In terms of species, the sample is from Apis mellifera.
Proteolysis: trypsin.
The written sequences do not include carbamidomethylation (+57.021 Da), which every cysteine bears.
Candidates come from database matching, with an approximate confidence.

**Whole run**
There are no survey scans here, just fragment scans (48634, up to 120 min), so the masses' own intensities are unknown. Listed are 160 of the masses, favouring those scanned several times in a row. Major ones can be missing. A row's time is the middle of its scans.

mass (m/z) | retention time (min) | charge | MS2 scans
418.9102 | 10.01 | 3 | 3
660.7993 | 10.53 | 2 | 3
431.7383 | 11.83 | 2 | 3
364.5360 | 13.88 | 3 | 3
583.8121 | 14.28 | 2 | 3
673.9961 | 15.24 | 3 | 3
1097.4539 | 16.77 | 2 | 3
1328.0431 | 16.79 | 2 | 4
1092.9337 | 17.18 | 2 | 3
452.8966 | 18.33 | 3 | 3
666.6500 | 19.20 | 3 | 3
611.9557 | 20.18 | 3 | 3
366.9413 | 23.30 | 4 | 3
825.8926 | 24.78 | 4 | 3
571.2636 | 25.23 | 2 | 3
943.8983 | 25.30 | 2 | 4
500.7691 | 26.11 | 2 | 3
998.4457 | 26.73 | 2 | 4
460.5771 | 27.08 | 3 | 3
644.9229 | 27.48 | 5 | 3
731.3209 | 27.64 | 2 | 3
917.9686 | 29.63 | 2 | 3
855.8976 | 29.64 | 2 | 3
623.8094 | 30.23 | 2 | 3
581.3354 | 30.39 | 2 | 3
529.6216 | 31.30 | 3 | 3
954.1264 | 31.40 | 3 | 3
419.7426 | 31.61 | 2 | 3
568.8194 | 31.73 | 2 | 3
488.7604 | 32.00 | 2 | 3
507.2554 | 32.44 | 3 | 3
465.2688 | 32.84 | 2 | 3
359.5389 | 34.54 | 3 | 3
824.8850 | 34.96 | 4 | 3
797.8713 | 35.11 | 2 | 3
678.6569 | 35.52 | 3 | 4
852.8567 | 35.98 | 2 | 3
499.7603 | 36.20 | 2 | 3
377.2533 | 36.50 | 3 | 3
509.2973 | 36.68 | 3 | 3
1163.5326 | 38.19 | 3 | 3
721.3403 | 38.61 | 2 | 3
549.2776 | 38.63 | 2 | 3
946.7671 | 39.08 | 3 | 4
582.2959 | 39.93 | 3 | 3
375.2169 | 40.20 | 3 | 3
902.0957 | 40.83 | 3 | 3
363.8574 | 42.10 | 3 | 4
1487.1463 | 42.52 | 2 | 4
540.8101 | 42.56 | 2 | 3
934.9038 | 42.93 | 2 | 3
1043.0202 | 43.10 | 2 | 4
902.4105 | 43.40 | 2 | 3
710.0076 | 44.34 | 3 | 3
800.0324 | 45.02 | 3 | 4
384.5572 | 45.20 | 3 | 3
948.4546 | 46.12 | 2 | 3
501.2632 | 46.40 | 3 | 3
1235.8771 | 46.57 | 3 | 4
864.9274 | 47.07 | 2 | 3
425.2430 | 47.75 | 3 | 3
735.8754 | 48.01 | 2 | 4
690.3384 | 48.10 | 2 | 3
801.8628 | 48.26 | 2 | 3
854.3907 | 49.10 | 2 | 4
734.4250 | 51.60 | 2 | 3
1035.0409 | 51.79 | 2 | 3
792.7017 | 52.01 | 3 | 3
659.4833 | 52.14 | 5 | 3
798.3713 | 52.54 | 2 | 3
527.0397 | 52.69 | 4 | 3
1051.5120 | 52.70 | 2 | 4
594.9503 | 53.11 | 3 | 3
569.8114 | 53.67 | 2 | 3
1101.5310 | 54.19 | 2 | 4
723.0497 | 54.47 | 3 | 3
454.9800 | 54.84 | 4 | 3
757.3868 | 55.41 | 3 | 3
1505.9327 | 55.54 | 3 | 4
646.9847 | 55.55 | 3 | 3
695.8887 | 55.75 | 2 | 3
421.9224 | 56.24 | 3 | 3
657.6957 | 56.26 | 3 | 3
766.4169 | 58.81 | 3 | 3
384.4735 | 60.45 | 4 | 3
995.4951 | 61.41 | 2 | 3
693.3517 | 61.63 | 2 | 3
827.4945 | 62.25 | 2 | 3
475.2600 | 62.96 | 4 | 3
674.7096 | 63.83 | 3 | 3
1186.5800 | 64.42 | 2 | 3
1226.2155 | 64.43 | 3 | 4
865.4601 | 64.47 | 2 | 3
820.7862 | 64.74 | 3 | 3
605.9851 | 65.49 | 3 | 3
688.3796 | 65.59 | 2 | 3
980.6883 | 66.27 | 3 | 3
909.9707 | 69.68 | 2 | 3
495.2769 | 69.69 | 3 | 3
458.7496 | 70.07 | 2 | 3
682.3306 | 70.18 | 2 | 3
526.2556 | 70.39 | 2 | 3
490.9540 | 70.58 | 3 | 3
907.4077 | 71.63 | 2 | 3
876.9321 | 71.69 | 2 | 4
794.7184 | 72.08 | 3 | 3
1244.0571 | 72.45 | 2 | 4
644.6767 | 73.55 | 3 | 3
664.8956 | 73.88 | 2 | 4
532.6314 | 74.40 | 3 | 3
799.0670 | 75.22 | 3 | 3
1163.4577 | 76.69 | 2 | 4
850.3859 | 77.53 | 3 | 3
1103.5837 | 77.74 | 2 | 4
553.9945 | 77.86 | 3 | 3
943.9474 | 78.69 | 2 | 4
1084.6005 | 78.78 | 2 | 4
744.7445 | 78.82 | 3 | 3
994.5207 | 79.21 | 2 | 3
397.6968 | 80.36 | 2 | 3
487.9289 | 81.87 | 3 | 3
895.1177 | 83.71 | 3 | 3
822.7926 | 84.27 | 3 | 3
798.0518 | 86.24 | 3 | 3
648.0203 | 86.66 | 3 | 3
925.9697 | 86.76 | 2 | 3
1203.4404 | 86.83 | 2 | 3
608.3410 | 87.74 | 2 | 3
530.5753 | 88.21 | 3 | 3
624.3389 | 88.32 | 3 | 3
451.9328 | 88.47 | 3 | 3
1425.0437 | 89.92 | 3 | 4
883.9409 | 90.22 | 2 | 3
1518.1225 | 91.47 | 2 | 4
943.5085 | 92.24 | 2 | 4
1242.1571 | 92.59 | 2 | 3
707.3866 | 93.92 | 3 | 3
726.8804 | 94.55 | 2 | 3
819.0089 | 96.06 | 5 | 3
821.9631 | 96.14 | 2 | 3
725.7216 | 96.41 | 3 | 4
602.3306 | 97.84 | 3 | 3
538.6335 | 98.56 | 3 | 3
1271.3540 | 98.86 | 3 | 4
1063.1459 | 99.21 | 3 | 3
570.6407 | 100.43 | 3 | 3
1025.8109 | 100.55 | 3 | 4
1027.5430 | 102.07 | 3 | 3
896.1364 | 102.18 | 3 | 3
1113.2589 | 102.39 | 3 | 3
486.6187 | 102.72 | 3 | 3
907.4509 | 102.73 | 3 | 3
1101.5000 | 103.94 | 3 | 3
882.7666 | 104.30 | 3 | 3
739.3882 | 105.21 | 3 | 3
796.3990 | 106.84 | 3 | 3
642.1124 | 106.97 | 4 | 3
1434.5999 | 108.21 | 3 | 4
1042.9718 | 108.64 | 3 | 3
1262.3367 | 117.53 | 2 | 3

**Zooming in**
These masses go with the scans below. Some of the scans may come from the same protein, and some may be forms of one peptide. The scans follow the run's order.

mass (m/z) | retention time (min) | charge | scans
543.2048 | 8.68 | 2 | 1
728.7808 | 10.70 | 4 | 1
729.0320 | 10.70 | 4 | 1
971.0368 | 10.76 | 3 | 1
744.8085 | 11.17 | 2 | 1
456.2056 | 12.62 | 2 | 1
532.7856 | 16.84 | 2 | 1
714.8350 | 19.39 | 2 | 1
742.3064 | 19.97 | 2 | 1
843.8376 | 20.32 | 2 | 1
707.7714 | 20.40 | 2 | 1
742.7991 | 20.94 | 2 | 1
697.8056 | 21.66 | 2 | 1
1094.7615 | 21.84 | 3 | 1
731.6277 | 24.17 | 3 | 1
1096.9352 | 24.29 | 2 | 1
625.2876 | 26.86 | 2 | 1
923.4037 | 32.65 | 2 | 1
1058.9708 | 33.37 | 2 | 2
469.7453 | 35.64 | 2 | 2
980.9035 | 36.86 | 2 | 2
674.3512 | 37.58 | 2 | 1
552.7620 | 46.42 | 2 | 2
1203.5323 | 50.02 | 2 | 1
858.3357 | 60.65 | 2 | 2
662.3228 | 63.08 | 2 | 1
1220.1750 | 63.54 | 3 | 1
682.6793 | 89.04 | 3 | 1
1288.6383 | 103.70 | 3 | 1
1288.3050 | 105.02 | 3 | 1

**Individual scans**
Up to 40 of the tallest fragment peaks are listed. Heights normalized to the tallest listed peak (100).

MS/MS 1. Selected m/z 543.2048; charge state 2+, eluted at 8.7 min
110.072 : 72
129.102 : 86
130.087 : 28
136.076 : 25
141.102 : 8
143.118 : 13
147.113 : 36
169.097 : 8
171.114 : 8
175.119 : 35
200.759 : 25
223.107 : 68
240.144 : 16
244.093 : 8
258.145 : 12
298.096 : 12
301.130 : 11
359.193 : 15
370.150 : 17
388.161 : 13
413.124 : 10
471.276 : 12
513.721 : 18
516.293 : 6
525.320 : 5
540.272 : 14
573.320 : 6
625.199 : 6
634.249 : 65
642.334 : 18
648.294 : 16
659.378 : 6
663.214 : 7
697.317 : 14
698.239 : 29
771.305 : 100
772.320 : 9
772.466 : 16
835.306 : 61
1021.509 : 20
What it could be:
1. SYHCDM[+15.9949]EK (confidence 0.99)
Source protein: Basement membrane-specific heparan sulfate proteoglycan core protein isoform X5 (LOC409722, A0A7M7MME5)
Fragment annotation: {"y1": 147.113, "y5": 698.239, "y6": 835.306, "b3": 388.161, "b5": 663.214, "y1-H2O": 129.102, "y1-NH3": 130.087, "y2-H2O": 258.145, "y3-CH4SO": 359.193, "y5-CH4SO": 634.249, "y6-CH4SO": 771.305, "b3-H2O": 370.150, "a2": 223.107, "int HCD": 413.124, "imm H": 110.072, "imm Y": 136.076}

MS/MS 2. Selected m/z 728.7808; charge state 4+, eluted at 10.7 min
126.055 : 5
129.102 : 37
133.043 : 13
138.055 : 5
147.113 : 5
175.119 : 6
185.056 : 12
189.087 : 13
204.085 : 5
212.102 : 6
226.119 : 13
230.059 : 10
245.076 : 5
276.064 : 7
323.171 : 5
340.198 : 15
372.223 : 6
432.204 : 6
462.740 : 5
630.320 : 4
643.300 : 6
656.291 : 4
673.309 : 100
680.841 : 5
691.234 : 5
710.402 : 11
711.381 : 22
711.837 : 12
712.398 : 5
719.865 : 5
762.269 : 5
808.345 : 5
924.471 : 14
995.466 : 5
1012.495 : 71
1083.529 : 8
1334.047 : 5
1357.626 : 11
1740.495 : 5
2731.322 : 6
What it could be:
1. CDGDKDCADGSDEENCAPNKPGSPCR at M+1 (confidence 0.90)
Source protein: Basement membrane-specific heparan sulfate proteoglycan core protein isoform X5 (LOC409722, A0A7M7MME5)
Fragment annotation: {"y1": 175.119, "y3": 432.204, "y6": 673.309, "y9": 1012.495, "y10": 1083.529, "y12": 1357.626, "y14^2+": 808.345, "b2": 276.064, "b6": 691.234, "y6-NH3": 656.291, "y9-NH3": 995.466, "a1": 133.043, "int PN": 212.102, "int DE": 245.076, "int PNK": 340.198}

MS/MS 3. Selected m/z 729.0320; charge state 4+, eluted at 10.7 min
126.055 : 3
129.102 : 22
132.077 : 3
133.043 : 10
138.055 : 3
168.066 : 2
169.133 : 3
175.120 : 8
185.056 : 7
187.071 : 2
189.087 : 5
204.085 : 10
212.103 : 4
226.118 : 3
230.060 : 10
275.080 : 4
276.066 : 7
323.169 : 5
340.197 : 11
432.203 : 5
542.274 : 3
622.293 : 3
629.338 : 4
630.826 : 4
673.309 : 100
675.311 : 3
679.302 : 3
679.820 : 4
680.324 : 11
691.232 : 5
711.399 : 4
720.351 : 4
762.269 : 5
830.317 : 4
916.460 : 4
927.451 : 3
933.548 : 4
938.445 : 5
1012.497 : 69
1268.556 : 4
What it could be:
1. CDGDKDCADGSDEENCAPNKPGSPCR at M+2 (confidence 0.90)
Source protein: Basement membrane-specific heparan sulfate proteoglycan core protein isoform X5 (LOC409722, A0A7M7MME5)
Fragment annotation: {"y1": 175.120, "y3": 432.203, "y6": 673.309, "y9": 1012.497, "y10^2+": 542.274, "y11^2+": 622.293, "y12^2+": 679.302, "b2": 276.066, "b6": 691.232, "a1": 133.043, "int AD": 187.071, "int PN": 212.103, "int NC": 275.080, "int PNK": 340.197}

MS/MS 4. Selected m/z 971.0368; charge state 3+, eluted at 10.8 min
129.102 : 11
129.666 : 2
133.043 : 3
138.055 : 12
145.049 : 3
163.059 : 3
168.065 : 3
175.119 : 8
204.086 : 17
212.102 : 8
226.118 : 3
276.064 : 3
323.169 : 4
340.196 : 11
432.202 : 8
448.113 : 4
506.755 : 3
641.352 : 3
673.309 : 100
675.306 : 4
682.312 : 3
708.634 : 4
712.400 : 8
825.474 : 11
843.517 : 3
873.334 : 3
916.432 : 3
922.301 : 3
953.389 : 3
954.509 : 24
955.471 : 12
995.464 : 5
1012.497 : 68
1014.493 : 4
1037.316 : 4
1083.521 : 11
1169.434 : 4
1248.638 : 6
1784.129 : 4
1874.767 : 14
What it could be:
1. CDGDKDCADGSDEENCAPNKPGSPCR (confidence 0.90)
Source protein: Basement membrane-specific heparan sulfate proteoglycan core protein isoform X5 (LOC409722, A0A7M7MME5)
Fragment annotation: {"y1": 175.119, "y3": 432.202, "y6": 673.309, "y9": 1012.497, "y9^2+": 506.755, "y17": 1874.767, "b2": 276.064, "b4": 448.113, "b8": 922.301, "b9": 1037.316, "y9-NH3": 995.464, "a1": 133.043, "int PN": 212.102, "int PNK": 340.196}

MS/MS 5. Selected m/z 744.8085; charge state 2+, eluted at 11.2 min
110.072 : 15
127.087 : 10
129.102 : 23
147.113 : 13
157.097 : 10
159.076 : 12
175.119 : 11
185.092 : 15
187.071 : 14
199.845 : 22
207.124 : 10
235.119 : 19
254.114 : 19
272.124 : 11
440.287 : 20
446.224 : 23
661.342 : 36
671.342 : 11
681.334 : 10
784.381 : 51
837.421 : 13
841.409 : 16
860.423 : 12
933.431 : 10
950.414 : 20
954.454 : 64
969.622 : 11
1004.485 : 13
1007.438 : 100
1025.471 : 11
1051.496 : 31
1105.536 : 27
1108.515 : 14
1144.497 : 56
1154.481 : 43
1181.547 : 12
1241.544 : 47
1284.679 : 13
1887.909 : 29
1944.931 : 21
What it could be:
1. CSPHGCEPNQFR (confidence 0.99)
Source protein: Basement membrane-specific heparan sulfate proteoglycan core protein isoform X5 (LOC409722, A0A7M7MME5)
Fragment annotation: {"y1": 175.119, "y5": 661.342, "y7": 950.414, "y8": 1007.438, "y9": 1144.497, "y10": 1241.544, "imm H": 110.072}

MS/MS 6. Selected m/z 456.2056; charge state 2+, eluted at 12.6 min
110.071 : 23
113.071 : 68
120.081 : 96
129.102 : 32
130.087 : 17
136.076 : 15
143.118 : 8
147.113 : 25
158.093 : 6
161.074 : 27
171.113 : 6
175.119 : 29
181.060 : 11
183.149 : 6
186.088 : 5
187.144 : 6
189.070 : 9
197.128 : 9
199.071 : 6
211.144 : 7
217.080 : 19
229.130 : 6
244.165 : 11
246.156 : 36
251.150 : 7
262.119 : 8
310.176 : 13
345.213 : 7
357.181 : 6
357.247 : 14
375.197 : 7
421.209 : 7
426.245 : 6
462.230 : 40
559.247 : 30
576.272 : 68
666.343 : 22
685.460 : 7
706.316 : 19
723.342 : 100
What it could be:
1. GMFNSEAR (confidence 0.99)
Source protein: Basement membrane-specific heparan sulfate proteoglycan core protein isoform X5 (LOC409722, A0A7M7MME5)
Fragment annotation: {"y1": 175.119, "y2": 246.156, "y3": 375.197, "y4": 462.230, "y5": 576.272, "y6": 723.342, "b2": 189.070, "y1-NH3": 158.093, "y2-NH3": 229.130, "y5-NH3": 559.247, "y6-NH3": 706.316, "a2": 161.074, "int SE-H2O": 199.071, "int SE": 217.080, "int FN": 262.119, "imm F": 120.081}

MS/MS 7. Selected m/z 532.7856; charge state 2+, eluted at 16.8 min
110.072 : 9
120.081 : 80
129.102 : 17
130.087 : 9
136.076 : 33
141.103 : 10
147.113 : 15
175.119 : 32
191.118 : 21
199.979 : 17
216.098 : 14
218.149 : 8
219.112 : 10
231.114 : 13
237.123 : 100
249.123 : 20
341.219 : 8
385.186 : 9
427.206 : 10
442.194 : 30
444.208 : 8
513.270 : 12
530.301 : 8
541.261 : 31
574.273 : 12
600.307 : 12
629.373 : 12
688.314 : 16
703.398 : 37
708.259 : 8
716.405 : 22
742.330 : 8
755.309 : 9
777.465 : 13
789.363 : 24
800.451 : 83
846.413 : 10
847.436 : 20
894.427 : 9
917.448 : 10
What it could be:
1. TYPSEQVIK (confidence 0.90)
Source protein: Basement membrane-specific heparan sulfate proteoglycan core protein isoform X5 (LOC409722, A0A7M7MME5)
Fragment annotation: {"y1": 147.113, "y6": 703.398, "y7": 800.451, "y1-H2O": 129.102, "y1-NH3": 130.087, "a2": 237.123, "int QVI": 341.219, "int PSEQ": 442.194, "int SEQV": 444.208, "int PSEQV": 541.261, "imm Y": 136.076}

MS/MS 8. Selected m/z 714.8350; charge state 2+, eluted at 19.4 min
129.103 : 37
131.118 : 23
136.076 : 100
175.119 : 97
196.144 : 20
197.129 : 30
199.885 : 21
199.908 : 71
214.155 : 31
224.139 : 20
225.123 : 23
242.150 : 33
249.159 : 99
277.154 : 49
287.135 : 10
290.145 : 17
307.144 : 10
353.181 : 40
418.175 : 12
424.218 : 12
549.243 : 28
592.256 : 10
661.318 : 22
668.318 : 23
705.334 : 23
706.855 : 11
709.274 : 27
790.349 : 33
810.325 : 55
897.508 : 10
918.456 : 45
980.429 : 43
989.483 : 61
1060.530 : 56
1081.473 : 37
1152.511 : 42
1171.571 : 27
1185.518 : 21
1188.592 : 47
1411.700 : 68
What it could be:
1. LYATGLTCNQCK (confidence 0.99)
Source protein: Basement membrane-specific heparan sulfate proteoglycan core protein isoform X5 (LOC409722, A0A7M7MME5)
Fragment annotation: {"y2": 307.144, "y4": 549.243, "y5": 709.274, "y6": 810.325, "y8": 980.429, "y9": 1081.473, "y10": 1152.511, "b2": 277.154, "y1-H2O": 129.103, "y3-NH3": 418.175, "a2": 249.159, "imm Y": 136.076}
Probably co-isolated: QLQAAKEELEDR/2 at m/z 715.37, with y1 175.119, b2 242.150, y2 290.145, y5 661.318, y7 918.456, y8 989.483, y9 1060.530

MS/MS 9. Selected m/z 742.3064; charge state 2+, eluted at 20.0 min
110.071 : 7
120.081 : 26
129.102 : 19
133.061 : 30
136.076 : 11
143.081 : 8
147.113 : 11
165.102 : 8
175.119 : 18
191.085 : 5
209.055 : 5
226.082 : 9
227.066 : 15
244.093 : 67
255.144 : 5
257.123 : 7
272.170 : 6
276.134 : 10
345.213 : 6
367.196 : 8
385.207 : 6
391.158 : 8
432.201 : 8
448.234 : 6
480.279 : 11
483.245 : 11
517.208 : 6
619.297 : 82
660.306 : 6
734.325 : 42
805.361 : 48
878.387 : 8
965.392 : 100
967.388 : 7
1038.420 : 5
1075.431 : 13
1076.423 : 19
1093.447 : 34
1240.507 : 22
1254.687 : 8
What it could be:
1. DQFQCADGNCIR (confidence 0.99)
Source protein: Basement membrane-specific heparan sulfate proteoglycan core protein isoform X5 (LOC409722, A0A7M7MME5)
Fragment annotation: {"y1": 175.119, "y3": 448.234, "y5": 619.297, "y6": 734.325, "y7": 805.361, "y8": 965.392, "y9": 1093.447, "y10": 1240.507, "b2": 244.093, "b3": 391.158, "y9-H2O": 1075.431, "y9-NH3": 1076.423, "b2-H2O": 226.082, "b2-NH3": 227.066, "int QF": 276.134, "imm F": 120.081}

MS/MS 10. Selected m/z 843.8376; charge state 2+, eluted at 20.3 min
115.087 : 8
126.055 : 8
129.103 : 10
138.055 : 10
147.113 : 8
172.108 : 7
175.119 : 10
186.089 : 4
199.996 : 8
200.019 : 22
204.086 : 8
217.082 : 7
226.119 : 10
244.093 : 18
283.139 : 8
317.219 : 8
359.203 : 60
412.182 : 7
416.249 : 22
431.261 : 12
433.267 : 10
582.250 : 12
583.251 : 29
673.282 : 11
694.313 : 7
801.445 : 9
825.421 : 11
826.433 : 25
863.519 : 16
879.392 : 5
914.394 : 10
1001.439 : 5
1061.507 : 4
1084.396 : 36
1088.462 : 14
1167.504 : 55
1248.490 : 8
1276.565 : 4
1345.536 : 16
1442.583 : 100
What it could be:
1. DEPPCSSGYYGDPSR (confidence 0.99)
Source protein: Basement membrane-specific heparan sulfate proteoglycan core protein isoform X5 (LOC409722, A0A7M7MME5)
Fragment annotation: {"y1": 175.119, "y3": 359.203, "y6": 694.313, "y8": 914.394, "y9": 1001.439, "y10": 1088.462, "y11": 1248.490, "y12": 1345.536, "y12^2+": 673.282, "y13": 1442.583, "a2": 217.082}

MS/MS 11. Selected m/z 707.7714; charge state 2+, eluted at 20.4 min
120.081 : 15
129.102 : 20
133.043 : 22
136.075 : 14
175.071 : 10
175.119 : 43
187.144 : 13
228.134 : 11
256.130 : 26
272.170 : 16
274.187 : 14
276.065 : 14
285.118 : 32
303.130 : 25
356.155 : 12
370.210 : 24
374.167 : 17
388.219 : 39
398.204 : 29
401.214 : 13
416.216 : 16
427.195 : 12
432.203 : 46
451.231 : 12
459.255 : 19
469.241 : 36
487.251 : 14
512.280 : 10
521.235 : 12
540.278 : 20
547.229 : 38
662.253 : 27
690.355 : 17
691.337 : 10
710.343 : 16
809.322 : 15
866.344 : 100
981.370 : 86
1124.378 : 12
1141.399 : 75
What it could be:
1. SSVCDGFDDCPR (confidence 0.99)
Source protein: Basement membrane-specific heparan sulfate proteoglycan core protein isoform X5 (LOC409722, A0A7M7MME5)
Fragment annotation: {"y1": 175.119, "y2": 272.170, "y3": 432.203, "y4": 547.229, "y5": 662.253, "y6": 809.322, "y7": 866.344, "y8": 981.370, "y9": 1141.399, "b2": 175.071, "y9-NH3": 1124.378, "b3-H2O": 256.130, "int CD": 276.065, "imm F": 120.081, "imm C(cam)": 133.043}

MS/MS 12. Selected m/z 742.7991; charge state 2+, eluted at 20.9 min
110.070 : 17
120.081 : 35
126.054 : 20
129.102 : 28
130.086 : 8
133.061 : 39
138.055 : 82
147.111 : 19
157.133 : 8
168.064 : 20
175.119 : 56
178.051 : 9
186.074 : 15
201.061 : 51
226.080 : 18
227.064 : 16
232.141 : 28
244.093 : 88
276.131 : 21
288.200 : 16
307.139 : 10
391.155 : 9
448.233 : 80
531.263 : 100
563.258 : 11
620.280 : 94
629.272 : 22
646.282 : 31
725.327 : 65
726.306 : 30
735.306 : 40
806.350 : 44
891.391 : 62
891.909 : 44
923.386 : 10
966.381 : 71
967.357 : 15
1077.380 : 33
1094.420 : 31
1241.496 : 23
Compared with scan 9, this peptide measures about 0.99 Da heavier. The peaks in common include that scan's b2, b3, y1 and y3. Moved by the same mass: that scan's y5 to 620.280, y6 to 735.306, y7 to 806.350, y8 to 966.381, y9 to 1094.420.
What it could be:
1. DQFQCADGN[+0.9840]CIR (confidence 0.99)
Source protein: Basement membrane-specific heparan sulfate proteoglycan core protein isoform X5 (LOC409722, A0A7M7MME5)
Fragment annotation: {"y1": 175.119, "y2": 288.200, "y3": 448.233, "y4": 563.258, "y5": 620.280, "y6": 735.306, "y7": 806.350, "y8": 966.381, "y9": 1094.420, "y10": 1241.496, "b2": 244.093, "b3": 391.155, "b2-H2O": 226.080, "b2-NH3": 227.064, "int QF": 276.131, "imm F": 120.081}

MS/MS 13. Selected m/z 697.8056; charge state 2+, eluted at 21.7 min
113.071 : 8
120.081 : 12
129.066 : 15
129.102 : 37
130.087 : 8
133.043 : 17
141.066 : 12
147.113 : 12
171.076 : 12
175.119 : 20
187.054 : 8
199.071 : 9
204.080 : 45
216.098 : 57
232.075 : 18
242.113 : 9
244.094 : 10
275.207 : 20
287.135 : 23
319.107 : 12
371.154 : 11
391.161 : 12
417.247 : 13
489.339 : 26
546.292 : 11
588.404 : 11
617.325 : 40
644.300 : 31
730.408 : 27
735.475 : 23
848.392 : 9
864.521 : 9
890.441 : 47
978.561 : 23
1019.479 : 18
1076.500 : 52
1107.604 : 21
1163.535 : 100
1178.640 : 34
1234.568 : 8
What it could be:
1. CASGECIAEIER (confidence 0.99)
Source protein: Basement membrane-specific heparan sulfate proteoglycan core protein isoform X5 (LOC409722, A0A7M7MME5)
Fragment annotation: {"y1": 175.119, "y3": 417.247, "y4": 546.292, "y5": 617.325, "y6": 730.408, "y7": 890.441, "y8": 1019.479, "y9": 1076.500, "y10": 1163.535, "y11": 1234.568, "b2": 232.075, "b3": 319.107, "y2-NH3": 287.135, "a1": 133.043, "a2": 204.080}
Probably co-isolated: TNAENEFVTIKK/2 at m/z 697.37, with y1 147.113, b2 216.098, y2 275.207, y4 489.339, y5 588.404, y6 735.475, y7 864.521, y8 978.561, y9 1107.604, y10 1178.640

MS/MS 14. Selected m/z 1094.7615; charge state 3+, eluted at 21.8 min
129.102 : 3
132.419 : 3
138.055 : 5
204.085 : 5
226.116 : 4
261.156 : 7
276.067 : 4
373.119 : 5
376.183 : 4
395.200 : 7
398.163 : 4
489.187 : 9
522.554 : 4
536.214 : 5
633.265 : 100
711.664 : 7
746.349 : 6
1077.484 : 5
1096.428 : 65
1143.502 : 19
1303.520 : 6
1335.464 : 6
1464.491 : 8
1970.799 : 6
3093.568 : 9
What it could be:
1. CDGRPQCSDGSDEINCQCPDGQLPCDNK (confidence 0.90)
Source protein: Basement membrane-specific heparan sulfate proteoglycan core protein isoform X5 (LOC409722, A0A7M7MME5)
Fragment annotation: {"y2": 261.156, "y3": 376.183, "y4": 536.214, "y5": 633.265, "y6": 746.349, "y10": 1143.502, "y11": 1303.520, "b2": 276.067, "b4": 489.187, "b12": 1335.464, "b13": 1464.491, "y1-H2O": 129.102, "int PQ": 226.116, "int CPD": 373.119}

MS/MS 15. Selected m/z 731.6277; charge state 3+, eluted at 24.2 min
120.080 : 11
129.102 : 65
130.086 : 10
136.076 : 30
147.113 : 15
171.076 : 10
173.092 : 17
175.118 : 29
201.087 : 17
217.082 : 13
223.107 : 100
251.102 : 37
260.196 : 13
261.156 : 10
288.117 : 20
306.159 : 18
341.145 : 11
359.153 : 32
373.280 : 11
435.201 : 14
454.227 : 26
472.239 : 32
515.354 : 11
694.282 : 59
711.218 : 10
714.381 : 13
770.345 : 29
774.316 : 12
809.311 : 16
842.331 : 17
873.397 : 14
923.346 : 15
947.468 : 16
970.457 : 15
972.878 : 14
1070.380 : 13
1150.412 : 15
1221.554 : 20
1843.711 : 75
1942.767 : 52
What it could be:
1. SYVCNDRLDCTDGSDEMR (confidence 0.99)
Source protein: Basement membrane-specific heparan sulfate proteoglycan core protein isoform X5 (LOC409722, A0A7M7MME5)
Fragment annotation: {"y1": 175.118, "y2": 306.159, "y3": 435.201, "y6": 694.282, "y7": 809.311, "y9": 1070.380, "y14^2+": 842.331, "y15": 1843.711, "y16": 1942.767, "b2": 251.102, "a2": 223.107, "int TD": 217.082, "imm Y": 136.076}

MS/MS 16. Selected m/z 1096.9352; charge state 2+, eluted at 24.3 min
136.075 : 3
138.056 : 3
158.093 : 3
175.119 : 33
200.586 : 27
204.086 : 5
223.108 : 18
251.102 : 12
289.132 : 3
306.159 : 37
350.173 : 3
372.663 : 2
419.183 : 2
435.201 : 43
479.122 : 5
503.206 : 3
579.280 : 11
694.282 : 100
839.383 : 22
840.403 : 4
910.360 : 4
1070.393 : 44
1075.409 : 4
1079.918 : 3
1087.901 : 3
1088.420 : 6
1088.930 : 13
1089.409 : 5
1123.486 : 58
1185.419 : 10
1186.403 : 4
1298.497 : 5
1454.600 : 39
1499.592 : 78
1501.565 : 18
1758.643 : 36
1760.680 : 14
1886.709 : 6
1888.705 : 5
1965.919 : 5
Same neutral mass as scan 15, at another charge and at about the same time. Shared peaks include that scan's b2, y1, y2, y3, y6 and y9.
What it could be:
1. SYVCNDRLDCTDGSDEMR (confidence 0.99)
Source protein: Basement membrane-specific heparan sulfate proteoglycan core protein isoform X5 (LOC409722, A0A7M7MME5)
Fragment annotation: {"y1": 175.119, "y2": 306.159, "y3": 435.201, "y6": 694.282, "y8": 910.360, "y9": 1070.393, "y10": 1185.419, "y11": 1298.497, "y12": 1454.600, "b2": 251.102, "b3": 350.173, "b9": 1123.486, "b12": 1499.592, "b15": 1758.643, "y1-NH3": 158.093, "y2-NH3": 289.132, "a2": 223.108, "precursor-NH3^2+": 1088.420, "imm Y": 136.075, "precursor-NH3^2+ isotope": 1088.930}

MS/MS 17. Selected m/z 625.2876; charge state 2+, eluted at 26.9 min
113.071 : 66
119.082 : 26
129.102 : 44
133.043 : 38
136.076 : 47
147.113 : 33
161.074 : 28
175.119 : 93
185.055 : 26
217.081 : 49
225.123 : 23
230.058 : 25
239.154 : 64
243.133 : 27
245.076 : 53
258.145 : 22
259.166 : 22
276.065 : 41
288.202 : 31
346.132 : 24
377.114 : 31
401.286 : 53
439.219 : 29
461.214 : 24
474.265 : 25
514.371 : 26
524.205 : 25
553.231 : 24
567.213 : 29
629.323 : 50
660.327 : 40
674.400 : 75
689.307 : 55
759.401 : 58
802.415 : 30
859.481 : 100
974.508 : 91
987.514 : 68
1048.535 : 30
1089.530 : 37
What it could be:
1. CDDGQCILLR (confidence 0.99)
Source protein: Basement membrane-specific heparan sulfate proteoglycan core protein isoform X5 (LOC409722, A0A7M7MME5)
Fragment annotation: {"y1": 175.119, "y2": 288.202, "y3": 401.286, "y4": 514.371, "y5": 674.400, "y7": 859.481, "y8": 974.508, "y9": 1089.530, "b2": 276.065, "a1": 133.043}

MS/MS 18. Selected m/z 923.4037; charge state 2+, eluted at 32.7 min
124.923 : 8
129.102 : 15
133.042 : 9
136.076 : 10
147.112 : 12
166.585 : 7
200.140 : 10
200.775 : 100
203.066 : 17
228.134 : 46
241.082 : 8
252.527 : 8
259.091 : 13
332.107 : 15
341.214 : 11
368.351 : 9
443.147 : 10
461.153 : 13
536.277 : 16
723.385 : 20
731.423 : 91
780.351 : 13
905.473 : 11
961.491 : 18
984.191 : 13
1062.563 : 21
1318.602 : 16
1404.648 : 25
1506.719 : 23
What it could be:
1. SDEEYCTTEPSSLSLK (confidence 0.90)
Source protein: Basement membrane-specific heparan sulfate proteoglycan core protein isoform X5 (LOC409722, A0A7M7MME5)
Fragment annotation: {"y1": 147.112, "y7": 731.423, "y10": 1062.563, "b2": 203.066, "b3": 332.107, "b4": 461.153, "y1-H2O": 129.102, "imm C(cam)": 133.042, "imm Y": 136.076}

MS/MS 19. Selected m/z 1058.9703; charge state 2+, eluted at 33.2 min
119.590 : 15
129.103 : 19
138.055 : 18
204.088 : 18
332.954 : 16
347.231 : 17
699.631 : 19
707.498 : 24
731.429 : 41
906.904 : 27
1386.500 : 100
What it could be:
1. DRSDEEYCTTEPSSLSLK (confidence 0.60)
2. other (confidence 0.40)
Source protein: Basement membrane-specific heparan sulfate proteoglycan core protein isoform X5 (LOC409722, A0A7M7MME5), if the peptide is right
Fragment annotation: {"y3": 347.231, "y7": 731.429, "b11": 1386.500, "y1-H2O": 129.103}

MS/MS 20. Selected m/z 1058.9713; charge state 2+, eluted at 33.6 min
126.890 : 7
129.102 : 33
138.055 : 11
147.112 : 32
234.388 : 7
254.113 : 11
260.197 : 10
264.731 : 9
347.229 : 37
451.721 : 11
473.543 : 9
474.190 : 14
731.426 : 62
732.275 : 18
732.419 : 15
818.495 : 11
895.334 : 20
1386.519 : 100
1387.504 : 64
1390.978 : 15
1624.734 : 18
Relative to scan 18, the neutral mass is about 271.14 Da heavier. Shared peaks include that scan's y1 and y7. Moved by the same mass: that scan's b2 to 474.190 (b4 here), b4 to 732.275 (b6 here).
What it could be:
1. DRSDEEYCTTEPSSLSLK (confidence 0.90)
Source protein: Basement membrane-specific heparan sulfate proteoglycan core protein isoform X5 (LOC409722, A0A7M7MME5)
Fragment annotation: {"y1": 147.112, "y2": 260.197, "y3": 347.229, "y7": 731.426, "b4": 474.190, "b6": 732.275, "b7": 895.334, "b11": 1386.519, "y1-H2O": 129.102}

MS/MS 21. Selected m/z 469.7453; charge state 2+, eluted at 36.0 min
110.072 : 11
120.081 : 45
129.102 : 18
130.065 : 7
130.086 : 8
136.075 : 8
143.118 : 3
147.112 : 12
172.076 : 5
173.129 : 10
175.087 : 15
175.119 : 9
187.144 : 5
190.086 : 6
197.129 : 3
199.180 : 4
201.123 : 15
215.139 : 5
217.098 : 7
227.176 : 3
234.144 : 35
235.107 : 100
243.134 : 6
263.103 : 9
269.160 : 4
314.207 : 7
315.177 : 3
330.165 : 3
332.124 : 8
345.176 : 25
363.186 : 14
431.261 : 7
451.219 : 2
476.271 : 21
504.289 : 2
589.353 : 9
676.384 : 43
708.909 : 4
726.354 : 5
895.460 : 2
What it could be:
1. DFSLIESK (confidence 0.99)
Source protein: Basement membrane-specific heparan sulfate proteoglycan core protein isoform X5 (LOC409722, A0A7M7MME5)
Fragment annotation: {"y1": 147.112, "y2": 234.144, "y3": 363.186, "y4": 476.271, "y5": 589.353, "y6": 676.384, "b2": 263.103, "y1-H2O": 129.102, "y1-NH3": 130.086, "y3-H2O": 345.176, "b3-H2O": 332.124, "a2": 235.107, "int SL-CO": 173.129, "int LI-CO": 199.180, "int SL": 201.123, "int IE-CO": 215.139, "int LI": 227.176, "int IE": 243.134, "int SLI": 314.207, "int IES": 330.165, "imm F": 120.081}

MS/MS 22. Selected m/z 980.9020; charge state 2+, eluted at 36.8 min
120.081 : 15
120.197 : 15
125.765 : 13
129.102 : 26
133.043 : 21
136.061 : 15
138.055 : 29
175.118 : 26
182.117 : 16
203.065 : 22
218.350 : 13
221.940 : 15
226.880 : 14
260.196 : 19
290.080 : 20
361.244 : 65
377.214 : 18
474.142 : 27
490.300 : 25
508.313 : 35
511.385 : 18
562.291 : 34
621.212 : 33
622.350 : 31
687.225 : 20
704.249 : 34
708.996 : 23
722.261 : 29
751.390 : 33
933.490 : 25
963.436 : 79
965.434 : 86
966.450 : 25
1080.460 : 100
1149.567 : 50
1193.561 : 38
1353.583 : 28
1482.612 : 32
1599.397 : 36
What it could be:
1. SDEFECLDGSCVSQTAR (confidence 0.99)
Source protein: Basement membrane-specific heparan sulfate proteoglycan core protein isoform X5 (LOC409722, A0A7M7MME5)
Fragment annotation: {"y1": 175.118, "y5": 562.291, "y9": 965.434, "y10": 1080.460, "y11": 1193.561, "y12": 1353.583, "y13": 1482.612, "b2": 203.065, "imm F": 120.081, "imm C(cam)": 133.043}

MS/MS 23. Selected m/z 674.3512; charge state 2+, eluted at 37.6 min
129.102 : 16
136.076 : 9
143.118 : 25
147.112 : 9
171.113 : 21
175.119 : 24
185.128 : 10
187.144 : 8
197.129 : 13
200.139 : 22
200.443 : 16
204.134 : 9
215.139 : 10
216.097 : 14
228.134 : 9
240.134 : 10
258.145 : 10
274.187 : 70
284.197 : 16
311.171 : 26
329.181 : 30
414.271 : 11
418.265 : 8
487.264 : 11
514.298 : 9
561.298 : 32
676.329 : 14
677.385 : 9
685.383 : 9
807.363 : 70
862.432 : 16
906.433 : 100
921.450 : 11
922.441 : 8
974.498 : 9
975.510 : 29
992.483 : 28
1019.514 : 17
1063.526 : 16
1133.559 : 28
What it could be:
1. ITNIVMDTADVR (confidence 0.99)
Source protein: Basement membrane-specific heparan sulfate proteoglycan core protein isoform X5 (LOC409722, A0A7M7MME5)
Fragment annotation: {"y1": 175.119, "y2": 274.187, "y5": 561.298, "y6": 676.329, "y7": 807.363, "y8": 906.433, "y9": 1019.514, "y10": 1133.559, "b2": 215.139, "b3": 329.181, "b2-H2O": 197.129, "b3-H2O": 311.171, "a2": 187.144, "int NI-CO": 200.139, "int TN": 216.097, "int NI": 228.134}

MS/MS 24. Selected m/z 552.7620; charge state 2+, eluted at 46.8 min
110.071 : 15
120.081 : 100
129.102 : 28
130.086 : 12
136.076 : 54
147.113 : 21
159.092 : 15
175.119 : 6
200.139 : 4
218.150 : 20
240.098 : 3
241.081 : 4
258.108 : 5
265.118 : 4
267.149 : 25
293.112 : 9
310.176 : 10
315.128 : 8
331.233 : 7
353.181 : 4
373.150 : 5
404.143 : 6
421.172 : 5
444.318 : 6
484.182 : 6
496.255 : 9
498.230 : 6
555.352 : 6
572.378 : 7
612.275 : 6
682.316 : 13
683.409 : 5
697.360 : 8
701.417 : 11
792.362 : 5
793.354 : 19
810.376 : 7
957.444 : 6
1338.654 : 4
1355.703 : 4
What it could be:
1. FFQGEWYK (confidence 0.99)
Source protein: Basement membrane-specific heparan sulfate proteoglycan core protein isoform X5 (LOC409722, A0A7M7MME5)
Fragment annotation: {"y1": 147.113, "y2": 310.176, "y3": 496.255, "y5": 682.316, "y6": 810.376, "y7": 957.444, "y1-H2O": 129.102, "y1-NH3": 130.086, "y6-H2O": 792.362, "y6-NH3": 793.354, "a2": 267.149, "int QGE": 315.128, "int GEW": 373.150, "imm F": 120.081, "imm Y": 136.076, "imm W": 159.092}

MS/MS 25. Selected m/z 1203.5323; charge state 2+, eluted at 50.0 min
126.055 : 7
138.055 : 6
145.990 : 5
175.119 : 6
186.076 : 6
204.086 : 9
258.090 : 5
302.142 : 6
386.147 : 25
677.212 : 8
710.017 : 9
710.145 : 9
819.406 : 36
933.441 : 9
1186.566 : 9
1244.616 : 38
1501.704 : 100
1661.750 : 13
What it could be:
1. NIPCQMCPCPLTNPSNQFAR at M+1 (confidence 0.70)
2. N[+0.9840]IPCQMCPCPLTNPSNQFAR (confidence 0.15)
3. other (confidence 0.15)
The 1 Da shift has two readings: isotope or deamidation.
Source protein: Basement membrane-specific heparan sulfate proteoglycan core protein isoform X5 (LOC409722, A0A7M7MME5)
Fragment annotation (top candidate): {"y1": 175.119, "y7": 819.406, "y8": 933.441, "y11": 1244.616, "y13": 1501.704, "y14": 1661.750, "int PC": 258.090, "int PCQ": 386.147, "int PCQMC": 677.212}

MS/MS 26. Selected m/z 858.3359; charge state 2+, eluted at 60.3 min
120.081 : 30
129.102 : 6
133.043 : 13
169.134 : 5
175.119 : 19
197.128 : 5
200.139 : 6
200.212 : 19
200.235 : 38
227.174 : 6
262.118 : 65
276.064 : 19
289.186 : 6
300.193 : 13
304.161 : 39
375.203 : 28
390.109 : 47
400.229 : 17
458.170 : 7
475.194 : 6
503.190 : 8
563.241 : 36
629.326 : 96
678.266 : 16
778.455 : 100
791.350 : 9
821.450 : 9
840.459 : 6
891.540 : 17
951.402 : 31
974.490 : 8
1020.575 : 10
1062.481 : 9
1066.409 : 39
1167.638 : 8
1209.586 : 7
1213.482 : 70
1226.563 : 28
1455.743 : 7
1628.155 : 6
What it could be:
1. CDNIFDCLDGSDER (confidence 0.99)
Source protein: Basement membrane-specific heparan sulfate proteoglycan core protein isoform X5 (LOC409722, A0A7M7MME5)
Fragment annotation: {"y1": 175.119, "y2": 304.161, "y5": 563.241, "y6": 678.266, "y7": 791.350, "y9": 1066.409, "y10": 1213.482, "b2": 276.064, "b3": 390.109, "b4": 503.190, "a1": 133.043, "a4": 475.194, "int NIF": 375.203, "imm F": 120.081}

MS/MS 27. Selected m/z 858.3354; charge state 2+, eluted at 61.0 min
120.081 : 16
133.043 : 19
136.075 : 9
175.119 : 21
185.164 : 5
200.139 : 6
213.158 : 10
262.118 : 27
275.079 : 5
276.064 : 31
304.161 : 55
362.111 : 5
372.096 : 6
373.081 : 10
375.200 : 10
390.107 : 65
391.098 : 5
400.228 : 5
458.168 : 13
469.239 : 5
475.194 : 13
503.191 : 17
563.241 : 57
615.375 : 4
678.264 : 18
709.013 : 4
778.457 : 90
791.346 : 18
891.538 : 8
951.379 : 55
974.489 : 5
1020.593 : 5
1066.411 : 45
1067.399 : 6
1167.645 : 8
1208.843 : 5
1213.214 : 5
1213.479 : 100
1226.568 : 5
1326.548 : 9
Same precursor as scan 26. The peaks in common include scan 26's b4, y1, y2, y5, y6, y7, y9 and y10.
What it could be:
1. CDNIFDCLDGSDER (confidence 0.99)
Source protein: Basement membrane-specific heparan sulfate proteoglycan core protein isoform X5 (LOC409722, A0A7M7MME5)
Fragment annotation: {"y1": 175.119, "y2": 304.161, "y5": 563.241, "y6": 678.264, "y7": 791.346, "y8": 951.379, "y9": 1066.411, "y10": 1213.479, "y11": 1326.548, "b2": 276.064, "b3": 390.107, "b4": 503.191, "b3-H2O": 372.096, "b3-NH3": 373.081, "a1": 133.043, "a3": 362.111, "a4": 475.194, "int NIF": 375.200, "imm F": 120.081}

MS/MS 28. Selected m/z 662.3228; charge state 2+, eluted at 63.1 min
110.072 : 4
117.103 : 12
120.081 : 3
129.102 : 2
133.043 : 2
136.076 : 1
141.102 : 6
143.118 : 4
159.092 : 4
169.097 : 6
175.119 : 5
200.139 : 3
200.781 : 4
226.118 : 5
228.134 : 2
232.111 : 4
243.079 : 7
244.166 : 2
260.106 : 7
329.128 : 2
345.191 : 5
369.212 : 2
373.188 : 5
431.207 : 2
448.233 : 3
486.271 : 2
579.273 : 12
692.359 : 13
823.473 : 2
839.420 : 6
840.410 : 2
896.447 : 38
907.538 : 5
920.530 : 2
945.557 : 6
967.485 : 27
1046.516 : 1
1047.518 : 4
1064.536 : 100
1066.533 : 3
What it could be:
1. VCPAGFIMCIR (confidence 0.99)
Source protein: Basement membrane-specific heparan sulfate proteoglycan core protein isoform X5 (LOC409722, A0A7M7MME5)
Fragment annotation: {"y1": 175.119, "y3": 448.233, "y4": 579.273, "y5": 692.359, "y6": 839.420, "y7": 896.447, "y8": 967.485, "y9": 1064.536, "b2": 260.106, "y3-NH3": 431.207, "y9-NH3": 1047.518, "a2": 232.111, "int PA-CO": 141.102, "int PA": 169.097, "int PAG": 226.118, "int CPA": 329.128, "int PAGF": 373.188, "int PAGFI": 486.271, "imm F": 120.081, "imm C(cam)": 133.043}

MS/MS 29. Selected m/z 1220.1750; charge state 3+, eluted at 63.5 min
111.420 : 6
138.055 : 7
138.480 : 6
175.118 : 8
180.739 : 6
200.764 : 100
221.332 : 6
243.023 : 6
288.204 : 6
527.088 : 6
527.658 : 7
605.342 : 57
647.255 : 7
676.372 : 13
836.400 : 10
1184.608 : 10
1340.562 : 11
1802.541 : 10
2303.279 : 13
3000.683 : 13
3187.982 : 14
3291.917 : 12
What it could be:
1. NTGLGSASYVEECECPSGYSGLSCEQCAPGYLR (confidence 0.60)
2. other (confidence 0.40)
Source protein: Basement membrane-specific heparan sulfate proteoglycan core protein isoform X5 (LOC409722, A0A7M7MME5), if the peptide is right
Fragment annotation: {"y1": 175.118, "y2": 288.204, "y5": 605.342, "y6": 676.372, "y7": 836.400, "y11": 1340.562}

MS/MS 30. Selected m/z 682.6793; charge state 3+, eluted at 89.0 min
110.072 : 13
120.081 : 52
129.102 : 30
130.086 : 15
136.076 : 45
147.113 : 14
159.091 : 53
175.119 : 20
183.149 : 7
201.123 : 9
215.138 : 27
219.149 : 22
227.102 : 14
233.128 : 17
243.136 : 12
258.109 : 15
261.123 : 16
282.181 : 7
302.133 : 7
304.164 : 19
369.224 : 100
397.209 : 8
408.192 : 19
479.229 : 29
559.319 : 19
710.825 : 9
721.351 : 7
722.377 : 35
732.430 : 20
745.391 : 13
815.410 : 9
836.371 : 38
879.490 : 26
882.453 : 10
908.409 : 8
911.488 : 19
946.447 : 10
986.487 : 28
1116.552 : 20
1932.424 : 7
What it could be:
1. ELPYFALPETYYGNQLK (confidence 0.90)
Source protein: Basement membrane-specific heparan sulfate proteoglycan core protein isoform X5 (LOC409722, A0A7M7MME5)
Fragment annotation: {"y1": 147.113, "y5": 559.319, "y6": 722.377, "y8": 986.487, "b2": 243.136, "b6": 721.351, "y1-H2O": 129.102, "y1-NH3": 130.086, "a2": 215.138, "int ALP": 282.181, "int PYF": 408.192, "int PYFA": 479.229, "imm F": 120.081, "imm Y": 136.076}

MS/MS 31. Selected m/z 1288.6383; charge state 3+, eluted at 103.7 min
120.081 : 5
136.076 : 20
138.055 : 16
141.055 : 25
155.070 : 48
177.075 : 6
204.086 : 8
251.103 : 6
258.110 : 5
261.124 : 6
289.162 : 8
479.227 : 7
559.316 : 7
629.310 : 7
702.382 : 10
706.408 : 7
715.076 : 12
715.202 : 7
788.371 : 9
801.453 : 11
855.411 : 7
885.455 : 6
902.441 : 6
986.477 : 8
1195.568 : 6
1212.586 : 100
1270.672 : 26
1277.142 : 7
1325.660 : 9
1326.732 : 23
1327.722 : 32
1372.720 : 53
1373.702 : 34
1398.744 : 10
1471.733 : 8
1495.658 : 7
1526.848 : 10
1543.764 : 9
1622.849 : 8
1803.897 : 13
What it could be:
1. N[+0.9840]GVQLYQQDLLSNTDKELPYFALPETYYGNQLK (confidence 0.45)
2. NGVQLYQQDLLSN[+0.9840]TDKELPYFALPETYYGNQLK (confidence 0.10)
3. other (confidence 0.45)
Source protein: Basement membrane-specific heparan sulfate proteoglycan core protein isoform X5 (LOC409722, A0A7M7MME5), if the peptide is right
Fragment annotation (top candidate): {"y5": 559.316, "y7": 885.455, "y8": 986.477, "y10": 1212.586, "y11": 1325.660, "y13": 1543.764, "y15": 1803.897, "y15^2+": 902.441, "y10-NH3": 1195.568, "int PYFA": 479.227, "imm F": 120.081, "imm Y": 136.076}

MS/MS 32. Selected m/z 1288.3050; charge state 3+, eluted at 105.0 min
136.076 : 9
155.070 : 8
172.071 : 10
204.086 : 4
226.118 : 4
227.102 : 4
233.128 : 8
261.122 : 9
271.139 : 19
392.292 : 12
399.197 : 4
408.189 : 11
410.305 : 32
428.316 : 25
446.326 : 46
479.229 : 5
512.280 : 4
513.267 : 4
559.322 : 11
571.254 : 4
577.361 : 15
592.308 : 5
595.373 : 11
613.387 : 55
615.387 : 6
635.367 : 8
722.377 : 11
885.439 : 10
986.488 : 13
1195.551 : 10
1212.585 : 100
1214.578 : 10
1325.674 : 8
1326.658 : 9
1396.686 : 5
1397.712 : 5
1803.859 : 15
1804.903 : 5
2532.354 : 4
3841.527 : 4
Compared with scan 30, the neutral mass is about 1816.88 Da heavier. Shared peaks include scan 30's y5, y6 and y8.
What it could be:
1. NGVQLYQQDLLSNTDKELPYFALPETYYGNQLK (confidence 0.90)
Source protein: Basement membrane-specific heparan sulfate proteoglycan core protein isoform X5 (LOC409722, A0A7M7MME5)
Fragment annotation: {"y5": 559.322, "y6": 722.377, "y7": 885.439, "y8": 986.488, "y10": 1212.585, "y11": 1325.674, "b2": 172.071, "b3": 271.139, "b4": 399.197, "b5": 512.280, "y10-NH3": 1195.551, "int PYF": 408.189, "int PYFA": 479.229, "int PYFAL": 592.308, "imm Y": 136.076}

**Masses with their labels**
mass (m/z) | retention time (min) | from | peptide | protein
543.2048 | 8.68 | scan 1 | SYHCDM[+15.9949]EK | Basement membrane-specific heparan sulfate proteoglycan core protein isoform X5 (A0A7M7MME5)
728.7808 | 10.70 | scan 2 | CDGDKDCADGSDEENCAPNKPGSPCR at M+1 | Basement membrane-specific heparan sulfate proteoglycan core protein isoform X5 (A0A7M7MME5)
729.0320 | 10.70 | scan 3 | CDGDKDCADGSDEENCAPNKPGSPCR at M+2 | Basement membrane-specific heparan sulfate proteoglycan core protein isoform X5 (A0A7M7MME5)
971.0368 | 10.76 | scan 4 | CDGDKDCADGSDEENCAPNKPGSPCR | Basement membrane-specific heparan sulfate proteoglycan core protein isoform X5 (A0A7M7MME5)
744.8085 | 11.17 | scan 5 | CSPHGCEPNQFR | Basement membrane-specific heparan sulfate proteoglycan core protein isoform X5 (A0A7M7MME5)
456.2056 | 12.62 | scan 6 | GMFNSEAR | Basement membrane-specific heparan sulfate proteoglycan core protein isoform X5 (A0A7M7MME5)
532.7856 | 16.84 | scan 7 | TYPSEQVIK | Basement membrane-specific heparan sulfate proteoglycan core protein isoform X5 (A0A7M7MME5)
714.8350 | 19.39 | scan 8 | LYATGLTCNQCK | Basement membrane-specific heparan sulfate proteoglycan core protein isoform X5 (A0A7M7MME5)
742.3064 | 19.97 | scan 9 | DQFQCADGNCIR | Basement membrane-specific heparan sulfate proteoglycan core protein isoform X5 (A0A7M7MME5)
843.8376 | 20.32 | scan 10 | DEPPCSSGYYGDPSR | Basement membrane-specific heparan sulfate proteoglycan core protein isoform X5 (A0A7M7MME5)
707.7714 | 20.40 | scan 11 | SSVCDGFDDCPR | Basement membrane-specific heparan sulfate proteoglycan core protein isoform X5 (A0A7M7MME5)
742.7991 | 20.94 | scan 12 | DQFQCADGN[+0.9840]CIR | Basement membrane-specific heparan sulfate proteoglycan core protein isoform X5 (A0A7M7MME5)
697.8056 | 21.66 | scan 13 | CASGECIAEIER | Basement membrane-specific heparan sulfate proteoglycan core protein isoform X5 (A0A7M7MME5)
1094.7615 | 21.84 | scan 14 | CDGRPQCSDGSDEINCQCPDGQLPCDNK | Basement membrane-specific heparan sulfate proteoglycan core protein isoform X5 (A0A7M7MME5)
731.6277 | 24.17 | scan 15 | SYVCNDRLDCTDGSDEMR | Basement membrane-specific heparan sulfate proteoglycan core protein isoform X5 (A0A7M7MME5)
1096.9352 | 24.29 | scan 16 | SYVCNDRLDCTDGSDEMR | Basement membrane-specific heparan sulfate proteoglycan core protein isoform X5 (A0A7M7MME5)
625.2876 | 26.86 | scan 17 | CDDGQCILLR | Basement membrane-specific heparan sulfate proteoglycan core protein isoform X5 (A0A7M7MME5)
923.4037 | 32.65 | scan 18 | SDEEYCTTEPSSLSLK | Basement membrane-specific heparan sulfate proteoglycan core protein isoform X5 (A0A7M7MME5)
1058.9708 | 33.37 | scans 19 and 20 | DRSDEEYCTTEPSSLSLK | Basement membrane-specific heparan sulfate proteoglycan core protein isoform X5 (A0A7M7MME5)
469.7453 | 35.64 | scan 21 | DFSLIESK | Basement membrane-specific heparan sulfate proteoglycan core protein isoform X5 (A0A7M7MME5)
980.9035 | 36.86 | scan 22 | SDEFECLDGSCVSQTAR | Basement membrane-specific heparan sulfate proteoglycan core protein isoform X5 (A0A7M7MME5)
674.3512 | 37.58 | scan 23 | ITNIVMDTADVR | Basement membrane-specific heparan sulfate proteoglycan core protein isoform X5 (A0A7M7MME5)
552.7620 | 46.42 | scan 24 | FFQGEWYK | Basement membrane-specific heparan sulfate proteoglycan core protein isoform X5 (A0A7M7MME5)
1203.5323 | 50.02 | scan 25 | NIPCQMCPCPLTNPSNQFAR at M+1 (uncertain) | Basement membrane-specific heparan sulfate proteoglycan core protein isoform X5 (A0A7M7MME5)
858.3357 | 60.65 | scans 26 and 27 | CDNIFDCLDGSDER | Basement membrane-specific heparan sulfate proteoglycan core protein isoform X5 (A0A7M7MME5)
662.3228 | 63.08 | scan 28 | VCPAGFIMCIR | Basement membrane-specific heparan sulfate proteoglycan core protein isoform X5 (A0A7M7MME5)
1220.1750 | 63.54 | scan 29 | NTGLGSASYVEECECPSGYSGLSCEQCAPGYLR (uncertain) | Basement membrane-specific heparan sulfate proteoglycan core protein isoform X5 (A0A7M7MME5), if the peptide is right
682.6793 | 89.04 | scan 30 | ELPYFALPETYYGNQLK | Basement membrane-specific heparan sulfate proteoglycan core protein isoform X5 (A0A7M7MME5)
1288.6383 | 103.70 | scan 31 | N[+0.9840]GVQLYQQDLLSNTDKELPYFALPETYYGNQLK (only a guess) | Basement membrane-specific heparan sulfate proteoglycan core protein isoform X5 (A0A7M7MME5), if the peptide is right
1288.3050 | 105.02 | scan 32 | NGVQLYQQDLLSNTDKELPYFALPETYYGNQLK | Basement membrane-specific heparan sulfate proteoglycan core protein isoform X5 (A0A7M7MME5)

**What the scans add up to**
- Scans 1, 2, 3, 4, 5, 6, 7, 8, 9, 10, 11, 12, 13, 14, 15, 16, 17, 18, 20, 21, 22, 23, 24, 25, 26, 27, 28, 30 and 32: 24 peptides of Basement membrane-specific heparan sulfate proteoglycan core protein isoform X5 (LOC409722, A0A7M7MME5). These scans cover residues 520-536, 648-659, 739-748, 751-764, 776-787, 826-853, 1002-1013, 1045-1055, 1074-1100, 1210-1239, 1252-1277, 1293-1300, 1415-1422, 1486-1518, 1570-1577, 1617-1628, 1674-1708, 1776-1787 and 1833-1840 of its 3931 residues. Scans 19, 29 and 31 may belong here too.